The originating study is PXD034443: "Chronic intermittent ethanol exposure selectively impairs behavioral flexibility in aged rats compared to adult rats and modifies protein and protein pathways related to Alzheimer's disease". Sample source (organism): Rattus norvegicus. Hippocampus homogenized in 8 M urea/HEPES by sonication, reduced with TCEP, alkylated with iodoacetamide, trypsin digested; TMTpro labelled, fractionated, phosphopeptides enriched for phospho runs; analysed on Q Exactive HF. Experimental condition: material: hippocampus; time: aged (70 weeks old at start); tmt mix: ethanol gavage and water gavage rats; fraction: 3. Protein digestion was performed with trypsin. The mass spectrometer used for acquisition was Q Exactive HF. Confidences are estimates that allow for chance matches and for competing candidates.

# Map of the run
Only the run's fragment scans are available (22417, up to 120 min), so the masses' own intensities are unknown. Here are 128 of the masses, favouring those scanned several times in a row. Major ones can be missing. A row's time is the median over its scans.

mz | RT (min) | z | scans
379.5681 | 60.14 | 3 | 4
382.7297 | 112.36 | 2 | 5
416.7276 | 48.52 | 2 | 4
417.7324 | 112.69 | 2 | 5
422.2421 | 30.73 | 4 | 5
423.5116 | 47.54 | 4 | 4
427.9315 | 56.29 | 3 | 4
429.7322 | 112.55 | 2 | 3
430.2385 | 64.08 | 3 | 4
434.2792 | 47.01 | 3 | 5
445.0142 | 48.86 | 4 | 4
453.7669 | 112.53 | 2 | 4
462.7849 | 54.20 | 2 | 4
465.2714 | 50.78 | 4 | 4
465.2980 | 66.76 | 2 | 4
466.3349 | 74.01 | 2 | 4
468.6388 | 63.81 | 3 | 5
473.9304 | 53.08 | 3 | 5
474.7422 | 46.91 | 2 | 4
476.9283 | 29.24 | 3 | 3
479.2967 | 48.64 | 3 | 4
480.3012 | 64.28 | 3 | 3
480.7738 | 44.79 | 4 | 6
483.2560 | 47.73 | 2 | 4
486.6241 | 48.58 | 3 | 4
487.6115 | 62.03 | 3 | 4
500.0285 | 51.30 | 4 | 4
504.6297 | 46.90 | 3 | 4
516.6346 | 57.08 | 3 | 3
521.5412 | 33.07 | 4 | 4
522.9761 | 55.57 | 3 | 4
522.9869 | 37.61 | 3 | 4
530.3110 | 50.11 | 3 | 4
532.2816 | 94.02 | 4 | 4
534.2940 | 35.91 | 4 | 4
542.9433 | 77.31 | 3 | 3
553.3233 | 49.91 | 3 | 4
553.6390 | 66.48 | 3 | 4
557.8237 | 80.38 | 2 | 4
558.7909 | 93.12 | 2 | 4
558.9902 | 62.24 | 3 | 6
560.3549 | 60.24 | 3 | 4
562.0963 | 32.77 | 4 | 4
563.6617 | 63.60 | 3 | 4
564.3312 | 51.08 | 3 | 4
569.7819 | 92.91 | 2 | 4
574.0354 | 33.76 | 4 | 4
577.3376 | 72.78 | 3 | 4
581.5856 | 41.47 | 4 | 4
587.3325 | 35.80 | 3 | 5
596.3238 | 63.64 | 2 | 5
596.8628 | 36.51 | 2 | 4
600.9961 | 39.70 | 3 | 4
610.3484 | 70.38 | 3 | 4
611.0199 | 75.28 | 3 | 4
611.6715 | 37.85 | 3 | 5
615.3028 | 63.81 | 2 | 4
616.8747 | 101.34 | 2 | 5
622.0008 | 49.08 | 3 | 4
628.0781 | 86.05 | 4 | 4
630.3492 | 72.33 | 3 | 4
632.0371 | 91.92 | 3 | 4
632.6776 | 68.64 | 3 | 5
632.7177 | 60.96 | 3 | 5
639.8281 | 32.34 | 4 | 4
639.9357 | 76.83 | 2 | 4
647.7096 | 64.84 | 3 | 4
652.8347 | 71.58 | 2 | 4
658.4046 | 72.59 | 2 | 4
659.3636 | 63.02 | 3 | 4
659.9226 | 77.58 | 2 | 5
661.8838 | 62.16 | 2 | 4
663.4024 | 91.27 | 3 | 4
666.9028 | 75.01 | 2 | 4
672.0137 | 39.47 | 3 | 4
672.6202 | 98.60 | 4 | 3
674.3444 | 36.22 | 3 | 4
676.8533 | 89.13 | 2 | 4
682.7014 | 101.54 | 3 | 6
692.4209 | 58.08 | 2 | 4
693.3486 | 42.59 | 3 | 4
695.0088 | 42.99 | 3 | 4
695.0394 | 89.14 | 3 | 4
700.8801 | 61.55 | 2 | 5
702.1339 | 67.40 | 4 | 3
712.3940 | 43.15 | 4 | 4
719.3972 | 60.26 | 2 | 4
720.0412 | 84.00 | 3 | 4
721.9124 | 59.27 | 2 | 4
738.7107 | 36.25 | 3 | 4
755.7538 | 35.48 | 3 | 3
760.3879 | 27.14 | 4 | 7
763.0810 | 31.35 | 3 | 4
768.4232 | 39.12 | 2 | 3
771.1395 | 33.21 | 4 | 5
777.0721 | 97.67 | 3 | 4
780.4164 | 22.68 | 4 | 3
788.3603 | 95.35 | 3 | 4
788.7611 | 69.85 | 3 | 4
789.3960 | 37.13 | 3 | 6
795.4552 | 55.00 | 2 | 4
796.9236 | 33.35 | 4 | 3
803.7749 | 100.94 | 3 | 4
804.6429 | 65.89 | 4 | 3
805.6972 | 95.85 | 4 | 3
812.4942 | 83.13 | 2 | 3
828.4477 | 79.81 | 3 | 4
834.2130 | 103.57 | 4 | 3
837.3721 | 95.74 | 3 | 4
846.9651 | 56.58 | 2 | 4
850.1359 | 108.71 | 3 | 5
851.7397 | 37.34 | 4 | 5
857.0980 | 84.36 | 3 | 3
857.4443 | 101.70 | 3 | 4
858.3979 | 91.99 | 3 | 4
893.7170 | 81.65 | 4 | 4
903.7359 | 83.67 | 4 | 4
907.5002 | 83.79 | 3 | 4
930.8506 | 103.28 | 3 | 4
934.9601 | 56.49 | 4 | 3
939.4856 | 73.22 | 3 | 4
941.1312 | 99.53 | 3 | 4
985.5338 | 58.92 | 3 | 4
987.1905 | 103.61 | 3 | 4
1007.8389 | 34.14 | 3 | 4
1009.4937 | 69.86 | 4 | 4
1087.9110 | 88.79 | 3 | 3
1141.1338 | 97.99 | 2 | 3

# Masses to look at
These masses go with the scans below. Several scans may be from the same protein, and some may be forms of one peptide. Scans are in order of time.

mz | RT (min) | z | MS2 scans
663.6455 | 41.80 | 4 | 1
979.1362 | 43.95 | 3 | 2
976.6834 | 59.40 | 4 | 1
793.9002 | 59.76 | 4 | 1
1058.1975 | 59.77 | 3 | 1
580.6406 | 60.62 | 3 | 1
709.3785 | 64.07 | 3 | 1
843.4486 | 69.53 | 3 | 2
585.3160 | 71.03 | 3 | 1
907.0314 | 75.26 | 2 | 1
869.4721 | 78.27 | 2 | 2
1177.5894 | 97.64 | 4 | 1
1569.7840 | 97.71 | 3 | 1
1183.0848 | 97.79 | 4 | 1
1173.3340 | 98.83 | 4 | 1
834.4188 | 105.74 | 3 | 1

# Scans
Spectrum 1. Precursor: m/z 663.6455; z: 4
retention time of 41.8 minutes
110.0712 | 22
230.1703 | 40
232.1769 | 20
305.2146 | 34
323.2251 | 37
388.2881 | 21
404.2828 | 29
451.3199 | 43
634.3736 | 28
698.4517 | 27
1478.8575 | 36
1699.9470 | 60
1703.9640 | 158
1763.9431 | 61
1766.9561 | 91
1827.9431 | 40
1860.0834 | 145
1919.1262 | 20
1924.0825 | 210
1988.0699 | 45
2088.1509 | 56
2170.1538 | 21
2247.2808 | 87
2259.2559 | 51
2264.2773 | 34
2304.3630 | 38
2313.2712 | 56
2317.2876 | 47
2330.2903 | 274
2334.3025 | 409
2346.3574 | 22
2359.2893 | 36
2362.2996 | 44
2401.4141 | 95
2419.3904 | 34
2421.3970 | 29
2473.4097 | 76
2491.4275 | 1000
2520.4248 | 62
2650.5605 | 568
Leading candidate: (tmtpro)-VSIESEEK(tmtpro)EK(tmtpro)EK(tmtpro)
Probability: 90%
Alternatives: nothing close
Protein: Arginyl-tRNA--protein transferase 1 (Ate1, A0A8I6AL43)
Peak annotations: cleaved tag at 305.2146; b1 at 404.2828; y1 at 451.3199; y8 at 1919.1262

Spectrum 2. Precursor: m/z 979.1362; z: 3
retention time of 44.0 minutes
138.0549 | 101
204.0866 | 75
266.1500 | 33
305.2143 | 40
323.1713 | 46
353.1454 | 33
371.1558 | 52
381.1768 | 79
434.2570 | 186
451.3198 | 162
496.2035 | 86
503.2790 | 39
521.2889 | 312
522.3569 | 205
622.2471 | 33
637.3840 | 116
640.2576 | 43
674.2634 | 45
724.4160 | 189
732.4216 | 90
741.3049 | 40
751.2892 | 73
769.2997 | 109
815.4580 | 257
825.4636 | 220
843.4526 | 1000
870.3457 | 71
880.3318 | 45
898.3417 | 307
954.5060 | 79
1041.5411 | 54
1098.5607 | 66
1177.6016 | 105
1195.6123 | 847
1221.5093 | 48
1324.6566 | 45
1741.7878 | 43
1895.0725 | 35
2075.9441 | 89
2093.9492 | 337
Leading candidate: (tmtpro)-ESPPQPPADDGSEEPGSETSDAK(tmtpro)
Probability: 99%
Alternatives: nothing close
Protein: Microtubule-associated protein tau (Mapt, P19332)
Peak annotations: internal PPA at 266.1500; cleaved tag at 305.2143; internal PPQ at 323.1713; internal EPGS at 371.1558; internal PPAD at 381.1768; b1 at 434.2570; y1 at 451.3198; internal PPADD at 496.2035; b2-H2O at 503.2790; b2 at 521.2889; y2 at 522.3569; y3 at 637.3840; y4 at 724.4160; a5 at 815.4580; y5 at 825.4636; b5 at 843.4526; y6 at 954.5060; y7 at 1041.5411; y8 at 1098.5607; y9-H2O at 1177.6016; y9 at 1195.6123; y10 at 1324.6566

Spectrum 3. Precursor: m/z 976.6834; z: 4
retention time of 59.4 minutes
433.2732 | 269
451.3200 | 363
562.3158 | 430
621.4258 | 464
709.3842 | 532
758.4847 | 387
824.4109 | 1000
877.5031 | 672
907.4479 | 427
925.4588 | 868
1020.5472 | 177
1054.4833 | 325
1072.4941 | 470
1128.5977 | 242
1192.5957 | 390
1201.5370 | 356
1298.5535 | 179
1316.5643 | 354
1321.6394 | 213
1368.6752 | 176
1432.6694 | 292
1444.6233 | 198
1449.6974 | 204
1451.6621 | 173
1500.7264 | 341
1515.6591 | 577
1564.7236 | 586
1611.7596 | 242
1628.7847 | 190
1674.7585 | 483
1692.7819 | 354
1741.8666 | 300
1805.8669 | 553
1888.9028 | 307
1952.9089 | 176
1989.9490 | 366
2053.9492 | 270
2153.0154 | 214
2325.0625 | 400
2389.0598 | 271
Leading candidate: (tmtpro)-QEFDTMEDQAGDYTM(diox)LQDQEGDM(ox)DHGLK(tmtpro)
Probability: 65%
Alternatives: (tmtpro)-QEFDTM(ox)EDQAGDYTMLQDQEGDM(diox)DHGLK(tmtpro) 15%; (tmtpro)-QEFDTM(ox)EDQAGDYTM(diox)LQDQEGDMDHGLK(tmtpro) 5%
Protein: Microtubule-associated protein tau (Mapt, P19332)
Peak annotations, assuming the first: b1 at 433.2732; y1 at 451.3200; b2 at 562.3158; y3 at 621.4258; b3 at 709.3842; y4 at 758.4847; b4 at 824.4109; b5-H2O at 907.4479; b5 at 925.4588; y6 at 1020.5472; y8-CH4SO at 1128.5977; y8 at 1192.5957; y9 at 1321.6394; y10-NH3 at 1432.6694; y10 at 1449.6974; y11-CH4SO at 1500.7264; y11 at 1564.7236; y12-CH4SO at 1628.7847; y12-H2O at 1674.7585; y12 at 1692.7819; y13-CH4SO at 1741.8666; y13 at 1805.8669

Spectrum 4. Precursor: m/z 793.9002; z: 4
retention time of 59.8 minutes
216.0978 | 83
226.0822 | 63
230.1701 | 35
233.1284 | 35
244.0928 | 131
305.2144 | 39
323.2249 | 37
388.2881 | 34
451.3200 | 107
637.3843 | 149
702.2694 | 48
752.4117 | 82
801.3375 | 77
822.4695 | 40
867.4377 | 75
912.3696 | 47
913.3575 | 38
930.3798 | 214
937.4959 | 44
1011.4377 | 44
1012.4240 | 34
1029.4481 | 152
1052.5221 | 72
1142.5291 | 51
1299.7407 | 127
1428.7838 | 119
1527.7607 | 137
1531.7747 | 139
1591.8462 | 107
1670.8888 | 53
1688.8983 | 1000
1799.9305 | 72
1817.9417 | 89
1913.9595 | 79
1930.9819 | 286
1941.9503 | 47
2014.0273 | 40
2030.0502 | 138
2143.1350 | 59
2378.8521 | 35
Leading candidate: NETGGGEGVEVLVNEPYEK(tmtpro)DDGEK(tmtpro)
Probability: 99%
Alternatives: nothing close
Protein: Phosphatidylinositol transfer protein alpha isoform (Pitpna, P16446)
Peak annotations: a2 at 216.0978; b2-H2O at 226.0822; b2 at 244.0928; cleaved tag at 305.2144; y1 at 451.3200; y3 at 637.3843; b8 at 702.2694; y4 at 752.4117; b9 at 801.3375; internal PYEK(tmtpro) at 822.4695; y5 at 867.4377; b10-H2O at 912.3696; b10-NH3 at 913.3575; b10 at 930.3798; internal PYEK(tmtpro)D at 937.4959; b11-H2O at 1011.4377; b11-NH3 at 1012.4240; b11 at 1029.4481; internal PYEK(tmtpro)DD at 1052.5221; b12 at 1142.5291; y6 at 1299.7407; y7 at 1428.7838; y8 at 1591.8462; y9-H2O at 1670.8888; y9 at 1688.8983; y10-H2O at 1799.9305; y10 at 1817.9417; y11-H2O at 1913.9595; y12-NH3 at 2014.0273

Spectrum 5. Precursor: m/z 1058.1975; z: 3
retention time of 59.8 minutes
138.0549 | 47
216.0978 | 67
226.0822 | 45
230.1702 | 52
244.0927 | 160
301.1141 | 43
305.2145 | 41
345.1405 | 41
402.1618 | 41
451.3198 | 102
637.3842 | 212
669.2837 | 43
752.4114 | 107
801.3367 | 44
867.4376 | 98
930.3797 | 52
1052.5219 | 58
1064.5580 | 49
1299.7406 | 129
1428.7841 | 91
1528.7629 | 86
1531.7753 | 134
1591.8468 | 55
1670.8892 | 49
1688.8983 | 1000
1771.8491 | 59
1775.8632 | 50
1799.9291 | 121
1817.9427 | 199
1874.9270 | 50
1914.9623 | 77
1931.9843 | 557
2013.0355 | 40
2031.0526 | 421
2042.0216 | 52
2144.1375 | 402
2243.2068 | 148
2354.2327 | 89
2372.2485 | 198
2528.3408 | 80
The same neutral mass as scan 4, at another charge and at about the same time. Recurring here: that scan's y3, y4, y5, y6, y7, y8, y9 and y10.
Leading candidate: NETGGGEGVEVLVNEPYEK(tmtpro)DDGEK(tmtpro)
Probability: 99%
Alternatives: nothing close
Protein: Phosphatidylinositol transfer protein alpha isoform (Pitpna, P16446)
Peak annotations: a2 at 216.0978; b2-H2O at 226.0822; b2 at 244.0927; internal GGGE at 301.1141; cleaved tag at 305.2145; b3 at 345.1405; b4 at 402.1618; y1 at 451.3198; y3 at 637.3842; y4 at 752.4114; b9 at 801.3367; y5 at 867.4376; b10 at 930.3797; prec-NH3+++ at 1052.5219; y6 at 1299.7406; y7 at 1428.7841; y8 at 1591.8468; y9-H2O at 1670.8892; y9 at 1688.8983; y10-H2O at 1799.9291; y10 at 1817.9427; y11-NH3 at 1914.9623; y11 at 1931.9843; y12-H2O at 2013.0355; y12 at 2031.0526; y13 at 2144.1375; y14 at 2243.2068; y15-H2O at 2354.2327; y15 at 2372.2485; y17 at 2528.3408

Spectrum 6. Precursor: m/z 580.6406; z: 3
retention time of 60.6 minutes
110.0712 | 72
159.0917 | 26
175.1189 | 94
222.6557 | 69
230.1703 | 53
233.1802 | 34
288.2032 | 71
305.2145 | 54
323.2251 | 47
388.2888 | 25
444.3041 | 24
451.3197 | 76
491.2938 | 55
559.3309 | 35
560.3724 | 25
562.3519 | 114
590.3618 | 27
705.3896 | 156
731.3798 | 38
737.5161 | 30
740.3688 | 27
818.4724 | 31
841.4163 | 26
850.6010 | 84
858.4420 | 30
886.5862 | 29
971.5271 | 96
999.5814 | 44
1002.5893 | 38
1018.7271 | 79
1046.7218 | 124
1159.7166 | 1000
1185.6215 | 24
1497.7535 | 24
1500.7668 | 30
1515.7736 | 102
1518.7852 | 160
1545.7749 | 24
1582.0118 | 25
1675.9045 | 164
Leading candidate: (tmtpro)-WVDLTM(ox)DDIRR
Probability: 99%
Alternatives: nothing close
Protein: Phosphatidylinositol transfer protein alpha isoform (Pitpna, P16446)
Peak annotations: imm W at 159.0917; y1 at 175.1189; y3++ at 222.6557; cleaved tag at 305.2145; y3 at 444.3041; b1 at 491.2938; y4 at 559.3309; b2 at 590.3618; b3 at 705.3896; b4 at 818.4724; y7-CH4SO at 858.4420; y8-CH4SO at 971.5271; y10-CH4SO at 1185.6215

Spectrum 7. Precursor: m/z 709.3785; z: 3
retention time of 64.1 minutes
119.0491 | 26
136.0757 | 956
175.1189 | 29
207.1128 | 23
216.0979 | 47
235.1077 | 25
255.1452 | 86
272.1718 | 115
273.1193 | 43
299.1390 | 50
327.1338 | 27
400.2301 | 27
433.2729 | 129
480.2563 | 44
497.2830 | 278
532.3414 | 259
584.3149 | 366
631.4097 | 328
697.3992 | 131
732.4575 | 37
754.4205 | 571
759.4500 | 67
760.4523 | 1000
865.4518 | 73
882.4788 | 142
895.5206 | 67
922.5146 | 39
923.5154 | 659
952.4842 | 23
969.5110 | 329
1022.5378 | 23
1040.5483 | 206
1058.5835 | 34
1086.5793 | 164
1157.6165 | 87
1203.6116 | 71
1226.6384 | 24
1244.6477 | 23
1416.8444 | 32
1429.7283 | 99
Leading candidate: (tmtpro)-QVVEYYASQGISPGAPR
Probability: 99%
Alternatives: nothing close
Protein: Copine-6 (Cpne6, A6KH05)
Peak annotations: imm Y at 136.0757; y1 at 175.1189; internal YA-CO at 207.1128; internal SQ at 216.0979; internal YA at 235.1077; y2-NH3 at 255.1452; y2 at 272.1718; internal SQG at 273.1193; internal YY-CO at 299.1390; internal YY at 327.1338; y4 at 400.2301; b1 at 433.2729; y5-NH3 at 480.2563; y5 at 497.2830; b2 at 532.3414; y6 at 584.3149; b3 at 631.4097; y7 at 697.3992; a4 at 732.4575; y8 at 754.4205; b4 at 760.4523; y9-NH3 at 865.4518; y9 at 882.4788; a5 at 895.5206; b5 at 923.5154; y10-NH3 at 952.4842; y10 at 969.5110; y11-H2O at 1022.5378; y11 at 1040.5483; a6 at 1058.5835; b6 at 1086.5793; b7 at 1157.6165; y12 at 1203.6116; b8-H2O at 1226.6384; b8 at 1244.6477; b10 at 1429.7283

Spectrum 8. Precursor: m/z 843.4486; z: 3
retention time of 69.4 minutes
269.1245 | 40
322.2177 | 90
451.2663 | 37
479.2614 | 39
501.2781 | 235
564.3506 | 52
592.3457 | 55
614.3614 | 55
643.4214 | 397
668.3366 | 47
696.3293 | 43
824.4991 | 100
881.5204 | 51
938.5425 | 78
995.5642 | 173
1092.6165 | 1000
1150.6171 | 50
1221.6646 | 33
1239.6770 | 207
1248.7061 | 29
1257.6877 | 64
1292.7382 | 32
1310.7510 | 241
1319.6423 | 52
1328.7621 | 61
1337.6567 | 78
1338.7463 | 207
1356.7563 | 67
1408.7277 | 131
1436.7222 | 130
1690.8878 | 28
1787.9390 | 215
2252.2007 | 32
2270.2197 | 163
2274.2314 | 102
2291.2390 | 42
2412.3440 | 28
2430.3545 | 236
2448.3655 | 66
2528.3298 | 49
Leading candidate: (tmtpro)-RLS(ph)PPGGSGSGVPGGGPLLPTAGR
Probability: 85%
Alternatives: nothing close
Protein: Neuroligin-2 (Nlgn2, Q62888)
Peak annotations: internal PGGG at 269.1245; b3-H3PO4++ at 322.2177; internal PGGGPL at 479.2614; y5 at 501.2781; y6 at 614.3614; b3-H3PO4 at 643.4214; y8 at 824.4991; y9 at 881.5204; y10 at 938.5425; y11 at 995.5642; y12 at 1092.6165; b11-H3PO4 at 1239.6770; y14 at 1248.7061; b11-H2O at 1319.6423; b11 at 1337.6567; b12-H3PO4 at 1338.7463; a12 at 1408.7277; b12 at 1436.7222; y20 at 1690.8878; y21 at 1787.9390; prec at 2528.3298

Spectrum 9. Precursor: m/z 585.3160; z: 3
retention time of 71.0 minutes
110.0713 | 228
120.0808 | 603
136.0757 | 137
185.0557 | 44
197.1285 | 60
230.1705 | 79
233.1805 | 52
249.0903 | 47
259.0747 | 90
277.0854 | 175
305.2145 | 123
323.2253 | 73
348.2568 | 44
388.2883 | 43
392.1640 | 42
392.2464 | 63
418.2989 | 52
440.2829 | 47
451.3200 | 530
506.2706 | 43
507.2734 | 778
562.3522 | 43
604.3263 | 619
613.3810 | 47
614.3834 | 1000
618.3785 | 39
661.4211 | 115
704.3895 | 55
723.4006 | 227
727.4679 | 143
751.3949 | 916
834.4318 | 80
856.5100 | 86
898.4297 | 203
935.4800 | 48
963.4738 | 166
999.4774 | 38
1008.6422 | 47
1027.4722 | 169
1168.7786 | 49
Leading candidate: (tmtpro)-SDPFM(ox)EIYK(tmtpro)
Probability: 99%
Alternatives: nothing close
Protein: Copine-6 (Cpne6, A6KH05)
Peak annotations: imm F at 120.0808; imm Y at 136.0757; internal M(ox)E-CO at 249.0903; internal M(ox)E-H2O at 259.0747; internal M(ox)E at 277.0854; cleaved tag at 305.2145; internal PFM(ox) at 392.1640; b1 at 392.2464; y1 at 451.3200; b2 at 507.2734; b3 at 604.3263; y2 at 614.3834; a4 at 723.4006; y3 at 727.4679; b4 at 751.3949; b5-CH4SO at 834.4318; y4 at 856.5100; b5 at 898.4297; b6-CH4SO at 963.4738; a6 at 999.4774; b6 at 1027.4722

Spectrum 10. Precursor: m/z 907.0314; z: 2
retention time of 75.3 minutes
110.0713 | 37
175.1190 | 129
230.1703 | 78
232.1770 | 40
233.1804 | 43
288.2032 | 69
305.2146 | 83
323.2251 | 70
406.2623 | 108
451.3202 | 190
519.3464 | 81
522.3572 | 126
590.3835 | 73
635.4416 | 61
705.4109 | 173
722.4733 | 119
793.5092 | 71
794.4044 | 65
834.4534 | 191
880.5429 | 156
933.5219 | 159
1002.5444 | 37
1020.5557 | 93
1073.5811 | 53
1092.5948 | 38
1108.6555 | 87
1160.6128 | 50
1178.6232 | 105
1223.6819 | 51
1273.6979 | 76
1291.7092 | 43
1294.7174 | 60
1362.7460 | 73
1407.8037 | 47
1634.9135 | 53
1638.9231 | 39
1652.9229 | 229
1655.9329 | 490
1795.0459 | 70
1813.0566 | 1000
Leading candidate: (tmtpro)-TLADEVSASLAK(tmtpro)
Probability: 99%
Alternatives: nothing close
Protein: Microtubule-associated protein tau (Mapt, P19332)
Peak annotations: cleaved tag at 305.2146; b1 at 406.2623; y1 at 451.3202; b2 at 519.3464; y2 at 522.3572; b3 at 590.3835; y3 at 635.4416; b4 at 705.4109; y4 at 722.4733; y5 at 793.5092; b5 at 834.4534; y6 at 880.5429; b6 at 933.5219; b7-H2O at 1002.5444; b7 at 1020.5557; b8-H2O at 1073.5811; y8 at 1108.6555; b9-H2O at 1160.6128; b9 at 1178.6232; y9 at 1223.6819; b10-H2O at 1273.6979; b10 at 1291.7092; y10 at 1294.7174; b11 at 1362.7460; y11 at 1407.8037; prec at 1813.0566

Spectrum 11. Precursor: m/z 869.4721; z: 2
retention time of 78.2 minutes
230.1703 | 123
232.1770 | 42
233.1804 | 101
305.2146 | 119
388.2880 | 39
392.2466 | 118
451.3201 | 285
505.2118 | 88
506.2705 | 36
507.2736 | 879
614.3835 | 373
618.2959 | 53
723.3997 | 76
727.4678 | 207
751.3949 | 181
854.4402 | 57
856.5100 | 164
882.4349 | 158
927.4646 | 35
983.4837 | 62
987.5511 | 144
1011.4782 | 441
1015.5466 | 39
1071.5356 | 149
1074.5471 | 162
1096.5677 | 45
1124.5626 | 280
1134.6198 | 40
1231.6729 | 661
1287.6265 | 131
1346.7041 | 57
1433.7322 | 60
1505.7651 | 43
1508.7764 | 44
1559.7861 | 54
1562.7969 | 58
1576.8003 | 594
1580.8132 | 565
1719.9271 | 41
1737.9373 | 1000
Relative to scan 9, the neutral mass is about 16.00 Da lighter. Shared peaks include scan 9's b1, b2, b4, y1, y2, y3 and y4. Shifted by that mass: scan 9's b5 to 882.4349, b6 to 1011.4782.
Leading candidate: (tmtpro)-SDPFMEIYK(tmtpro)
Probability: 99%
Alternatives: nothing close
Protein: Copine-6 (Cpne6, A6KH05)
Peak annotations: cleaved tag at 305.2146; b1 at 392.2466; y1 at 451.3201; internal PFME at 505.2118; b2 at 507.2736; y2 at 614.3835; internal PFMEI at 618.2959; a4 at 723.3997; y3 at 727.4678; b4 at 751.3949; a5 at 854.4402; y4 at 856.5100; b5 at 882.4349; a6 at 983.4837; y5 at 987.5511; b6 at 1011.4782; a7 at 1096.5677; b7 at 1124.5626; y6 at 1134.6198; y7 at 1231.6729; b8 at 1287.6265; y8 at 1346.7041; prec at 1737.9373

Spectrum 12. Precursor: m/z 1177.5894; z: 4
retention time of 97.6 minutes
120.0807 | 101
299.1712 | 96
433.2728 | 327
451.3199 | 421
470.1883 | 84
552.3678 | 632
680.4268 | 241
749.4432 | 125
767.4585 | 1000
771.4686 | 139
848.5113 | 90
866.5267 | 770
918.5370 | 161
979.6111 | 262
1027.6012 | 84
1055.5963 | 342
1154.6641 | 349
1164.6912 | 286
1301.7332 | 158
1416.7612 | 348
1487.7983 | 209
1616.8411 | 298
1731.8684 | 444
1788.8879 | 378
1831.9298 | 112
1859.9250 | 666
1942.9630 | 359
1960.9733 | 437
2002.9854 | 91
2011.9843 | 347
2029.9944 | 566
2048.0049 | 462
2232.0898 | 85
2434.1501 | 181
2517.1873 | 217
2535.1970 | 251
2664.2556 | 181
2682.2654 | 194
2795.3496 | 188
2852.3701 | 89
Leading candidate: (tmtpro)-QPLQFHVFDAEDGATSPSSDTFLGSTEC(cam)TLGQIVSQTK(tmtpro)
Probability: 99%
Alternatives: nothing close
Protein: Copine-6 (Cpne6, A6KH05)
Peak annotations: imm F at 120.0807; internal LGQ at 299.1712; b1 at 433.2728; y1 at 451.3199; y2 at 552.3678; y3 at 680.4268; y4-H2O at 749.4432; y4 at 767.4585; b4 at 771.4686; y5-H2O at 848.5113; y5 at 866.5267; b5 at 918.5370; y6 at 979.6111; a6 at 1027.6012; b6 at 1055.5963; b7 at 1154.6641; y8 at 1164.6912; b8 at 1301.7332; b9 at 1416.7612; b10 at 1487.7983; b11 at 1616.8411; b12 at 1731.8684; b13 at 1788.8879; a14 at 1831.9298; b14 at 1859.9250; b15-H2O at 1942.9630; b15 at 1960.9733; b16-H2O at 2029.9944; b16 at 2048.0049; b18 at 2232.0898; b20 at 2434.1501; b21-H2O at 2517.1873; b21 at 2535.1970; b22-H2O at 2664.2556; b22 at 2682.2654; b23 at 2795.3496; b24 at 2852.3701

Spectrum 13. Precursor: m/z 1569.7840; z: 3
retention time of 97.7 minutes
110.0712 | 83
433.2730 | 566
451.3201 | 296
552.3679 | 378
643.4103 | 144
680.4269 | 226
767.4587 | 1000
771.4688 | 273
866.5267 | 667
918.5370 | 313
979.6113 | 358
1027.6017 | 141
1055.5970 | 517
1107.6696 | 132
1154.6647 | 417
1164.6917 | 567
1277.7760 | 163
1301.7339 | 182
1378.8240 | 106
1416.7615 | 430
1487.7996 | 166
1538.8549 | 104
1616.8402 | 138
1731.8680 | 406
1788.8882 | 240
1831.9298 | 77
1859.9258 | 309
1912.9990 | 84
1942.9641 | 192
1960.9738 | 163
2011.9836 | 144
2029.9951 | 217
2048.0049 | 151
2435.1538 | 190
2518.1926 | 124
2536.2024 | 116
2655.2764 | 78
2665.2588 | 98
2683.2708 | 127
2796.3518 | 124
Same neutral mass as scan 12, in a different charge state and at about the same time. Shared peaks include scan 12's b16, y1, y2, y3, y4, y5, y6 and y8.
Leading candidate: (tmtpro)-QPLQFHVFDAEDGATSPSSDTFLGSTEC(cam)TLGQIVSQTK(tmtpro)
Probability: 99%
Alternatives: nothing close
Protein: Copine-6 (Cpne6, A6KH05)
Peak annotations: imm H at 110.0712; b1 at 433.2730; y1 at 451.3201; y2 at 552.3679; b3 at 643.4103; y3 at 680.4269; y4 at 767.4587; b4 at 771.4688; y5 at 866.5267; b5 at 918.5370; y6 at 979.6113; a6 at 1027.6017; b6 at 1055.5970; y7 at 1107.6696; b7 at 1154.6647; y8 at 1164.6917; y9 at 1277.7760; b8 at 1301.7339; y10 at 1378.8240; b9 at 1416.7615; b10 at 1487.7996; y11 at 1538.8549; b11 at 1616.8402; b12 at 1731.8680; b13 at 1788.8882; a14 at 1831.9298; b14 at 1859.9258; y15 at 1912.9990; b15-H2O at 1942.9641; b15 at 1960.9738; b16-H2O at 2029.9951; b16 at 2048.0049; b21-NH3 at 2518.1926; b22-NH3 at 2665.2588

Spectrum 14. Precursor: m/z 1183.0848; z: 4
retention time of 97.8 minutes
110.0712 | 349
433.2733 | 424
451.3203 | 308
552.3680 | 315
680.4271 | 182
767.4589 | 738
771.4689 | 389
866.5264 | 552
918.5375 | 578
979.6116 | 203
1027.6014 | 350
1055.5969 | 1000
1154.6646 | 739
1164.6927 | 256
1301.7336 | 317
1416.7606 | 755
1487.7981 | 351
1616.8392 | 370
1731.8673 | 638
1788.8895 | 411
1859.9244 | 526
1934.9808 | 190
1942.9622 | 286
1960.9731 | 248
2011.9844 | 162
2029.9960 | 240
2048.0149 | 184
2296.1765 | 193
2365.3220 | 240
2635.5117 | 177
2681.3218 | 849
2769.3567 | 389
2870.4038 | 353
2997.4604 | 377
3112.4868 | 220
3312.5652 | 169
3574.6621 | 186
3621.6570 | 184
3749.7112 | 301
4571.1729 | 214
Relative to scan 13, this peptide measures about 21.98 Da heavier. Recurring here: scan 13's b16, y1, y2, y3, y4, y5, y6 and y8. Shifted by that mass: scan 13's y15 to 1934.9808.
Leading candidate: (tmtpro)-QPLQFHVFDAEDGATSPSSDTFLGSTEC(cam)TLGQIVSQTK(tmtpro) plus a sodium ion in place of a proton (+21.982 Da), site not determined
Probability: 90%
Alternatives: nothing close
Protein: Copine-6 (Cpne6, A6KH05)
Peak annotations: imm H at 110.0712; b1 at 433.2733; y1 at 451.3203; y2 at 552.3680; y3 at 680.4271; y4 at 767.4589; b4 at 771.4689; y5 at 866.5264; b5 at 918.5375; y6 at 979.6116; a6 at 1027.6014; b6 at 1055.5969; b7 at 1154.6646; y8 at 1164.6927; b8 at 1301.7336; b9 at 1416.7606; b10 at 1487.7981; b11 at 1616.8392; b12 at 1731.8673; b13 at 1788.8895; b14 at 1859.9244; y15 at 1934.9808; b15-H2O at 1942.9622; b15 at 1960.9731; b16-H2O at 2029.9960; b16 at 2048.0149; y18 at 2296.1765; y23 at 2769.3567; y24 at 2870.4038

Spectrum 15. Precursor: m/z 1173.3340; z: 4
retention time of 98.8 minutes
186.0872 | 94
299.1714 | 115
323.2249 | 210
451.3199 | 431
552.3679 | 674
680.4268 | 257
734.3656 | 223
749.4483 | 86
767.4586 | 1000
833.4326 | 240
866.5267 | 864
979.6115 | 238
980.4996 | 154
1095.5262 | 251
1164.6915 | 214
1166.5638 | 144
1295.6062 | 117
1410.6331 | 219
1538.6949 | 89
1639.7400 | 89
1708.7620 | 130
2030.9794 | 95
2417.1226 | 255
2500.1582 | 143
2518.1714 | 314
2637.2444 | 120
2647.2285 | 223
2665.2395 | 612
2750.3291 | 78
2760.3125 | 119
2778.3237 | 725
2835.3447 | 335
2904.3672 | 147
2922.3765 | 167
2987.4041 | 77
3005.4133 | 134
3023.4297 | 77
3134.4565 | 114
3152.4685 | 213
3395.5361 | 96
Leading candidate: (tmtpro)-Q(-nh3)PLQFHVFDAEDGATSPSSDTFLGSTEC(cam)TLGQIVSQTK(tmtpro)
Probability: 15%
Alternatives: (tmtpro)-QPLQ(-nh3)FHVFDAEDGATSPSSDTFLGSTEC(cam)TLGQIVSQTK(tmtpro) 15%
Protein: Copine-6 (Cpne6, A6KH05), if the peptide is right
Peak annotations, assuming the first: internal GQ at 186.0872; internal LGQ at 299.1714; y1 at 451.3199; y2 at 552.3679; y3 at 680.4268; y4-H2O at 749.4483; y4 at 767.4586; y5 at 866.5267; y6 at 979.6115; y8 at 1164.6915; b16 at 2030.9794; b20 at 2417.1226; b21-H2O at 2500.1582; b21 at 2518.1714; a22 at 2637.2444; b22-H2O at 2647.2285; b22 at 2665.2395; a23 at 2750.3291; b23-H2O at 2760.3125; b23 at 2778.3237; b24 at 2835.3447; b25-H2O at 2904.3672; b25 at 2922.3765; b26-H2O at 3005.4133; b26 at 3023.4297; b27-H2O at 3134.4565; b27 at 3152.4685; b29-H2O at 3395.5361

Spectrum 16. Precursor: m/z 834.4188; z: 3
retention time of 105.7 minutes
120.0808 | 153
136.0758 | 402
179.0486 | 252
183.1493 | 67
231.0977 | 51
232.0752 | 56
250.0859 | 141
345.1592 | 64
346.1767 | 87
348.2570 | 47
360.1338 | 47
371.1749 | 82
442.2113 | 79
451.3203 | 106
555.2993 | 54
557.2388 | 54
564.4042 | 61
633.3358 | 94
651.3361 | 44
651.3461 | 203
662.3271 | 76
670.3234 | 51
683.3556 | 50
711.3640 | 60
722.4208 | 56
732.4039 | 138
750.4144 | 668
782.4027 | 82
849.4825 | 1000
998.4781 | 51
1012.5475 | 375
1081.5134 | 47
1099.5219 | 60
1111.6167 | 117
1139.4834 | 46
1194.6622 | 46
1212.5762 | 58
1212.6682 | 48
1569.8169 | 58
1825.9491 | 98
Leading candidate: (tmtpro)-AMGSVVYVTEIDPIC(cam)ALQAC(cam)
Probability: 90%
Alternatives: nothing close
Protein: Adenosylhomocysteinase-like 2 (Ahcyl2, A0A8I6ABA9)
Peak annotations: imm Y at 136.0758; y1 at 179.0486; internal TE at 231.0977; y2-H2O at 232.0752; y2 at 250.0859; internal IC(cam)A at 345.1592; a1 at 348.2570; y3-H2O at 360.1338; internal PIC(cam) at 371.1749; internal PIC(cam)A at 442.2113; internal PIC(cam)AL at 555.2993; b4-H2O at 633.3358; b4 at 651.3461; internal PIC(cam)ALQ at 683.3556; a5 at 722.4208; b5-H2O at 732.4039; b5 at 750.4144; b6 at 849.4825; b7 at 1012.5475; b8 at 1111.6167; b9-H2O at 1194.6622; b9 at 1212.6682; b12 at 1569.8169

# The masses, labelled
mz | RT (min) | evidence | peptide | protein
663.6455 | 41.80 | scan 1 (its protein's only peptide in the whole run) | (tmtpro)-VSIESEEK(tmtpro)EK(tmtpro)EK(tmtpro) | Ate1 (rests on one peptide)
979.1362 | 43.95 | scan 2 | (tmtpro)-ESPPQPPADDGSEEPGSETSDAK(tmtpro) | Mapt
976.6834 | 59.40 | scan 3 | (tmtpro)-QEFDTMEDQAGDYTM(diox)LQDQEGDM(ox)DHGLK(tmtpro) (site uncertain) | Mapt
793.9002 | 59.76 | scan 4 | NETGGGEGVEVLVNEPYEK(tmtpro)DDGEK(tmtpro) | Pitpna
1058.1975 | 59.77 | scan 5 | NETGGGEGVEVLVNEPYEK(tmtpro)DDGEK(tmtpro) | Pitpna
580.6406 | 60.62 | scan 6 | (tmtpro)-WVDLTM(ox)DDIRR | Pitpna
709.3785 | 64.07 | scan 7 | (tmtpro)-QVVEYYASQGISPGAPR | Cpne6
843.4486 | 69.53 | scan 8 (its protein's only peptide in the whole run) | (tmtpro)-RLS(ph)PPGGSGSGVPGGGPLLPTAGR | Nlgn2 (rests on one peptide)
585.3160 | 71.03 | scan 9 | (tmtpro)-SDPFM(ox)EIYK(tmtpro) | Cpne6
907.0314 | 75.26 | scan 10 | (tmtpro)-TLADEVSASLAK(tmtpro) | Mapt
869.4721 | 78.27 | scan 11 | (tmtpro)-SDPFMEIYK(tmtpro) | Cpne6
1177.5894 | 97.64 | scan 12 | (tmtpro)-QPLQFHVFDAEDGATSPSSDTFLGSTEC(cam)TLGQIVSQTK(tmtpro) | Cpne6
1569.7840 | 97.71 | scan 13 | (tmtpro)-QPLQFHVFDAEDGATSPSSDTFLGSTEC(cam)TLGQIVSQTK(tmtpro) | Cpne6
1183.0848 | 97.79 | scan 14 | (tmtpro)-QPLQFHVFDAEDGATSPSSDTFLGSTEC(cam)TLGQIVSQTK(tmtpro) with a sodium ion in place of a proton (+21.982 Da) (unlocalised) | Cpne6
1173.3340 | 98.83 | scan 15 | (tmtpro)-Q(-nh3)PLQFHVFDAEDGATSPSSDTFLGSTEC(cam)TLGQIVSQTK(tmtpro) (only a guess) | Cpne6, if the peptide is right
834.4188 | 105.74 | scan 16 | (tmtpro)-AMGSVVYVTEIDPIC(cam)ALQAC(cam) | Ahcyl2

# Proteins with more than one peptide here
- Scans 2, 3 and 10: 3 peptides of Microtubule-associated protein tau (Mapt, P19332). These scans cover residues 6-56 and 738-749 of its 752 residues.
- Scans 4, 5 and 6: 2 peptides of Phosphatidylinositol transfer protein alpha isoform (Pitpna, P16446). These scans cover residues 32-55 and 236-246 of its 271 residues.
- Scans 7, 9, 11, 12, 13 and 14: 3 peptides of Copine-6 (Cpne6, A6KH05). These scans cover residues 85-122, 172-180 and 529-545 of its 557 residues. Scan 15 may belong here too.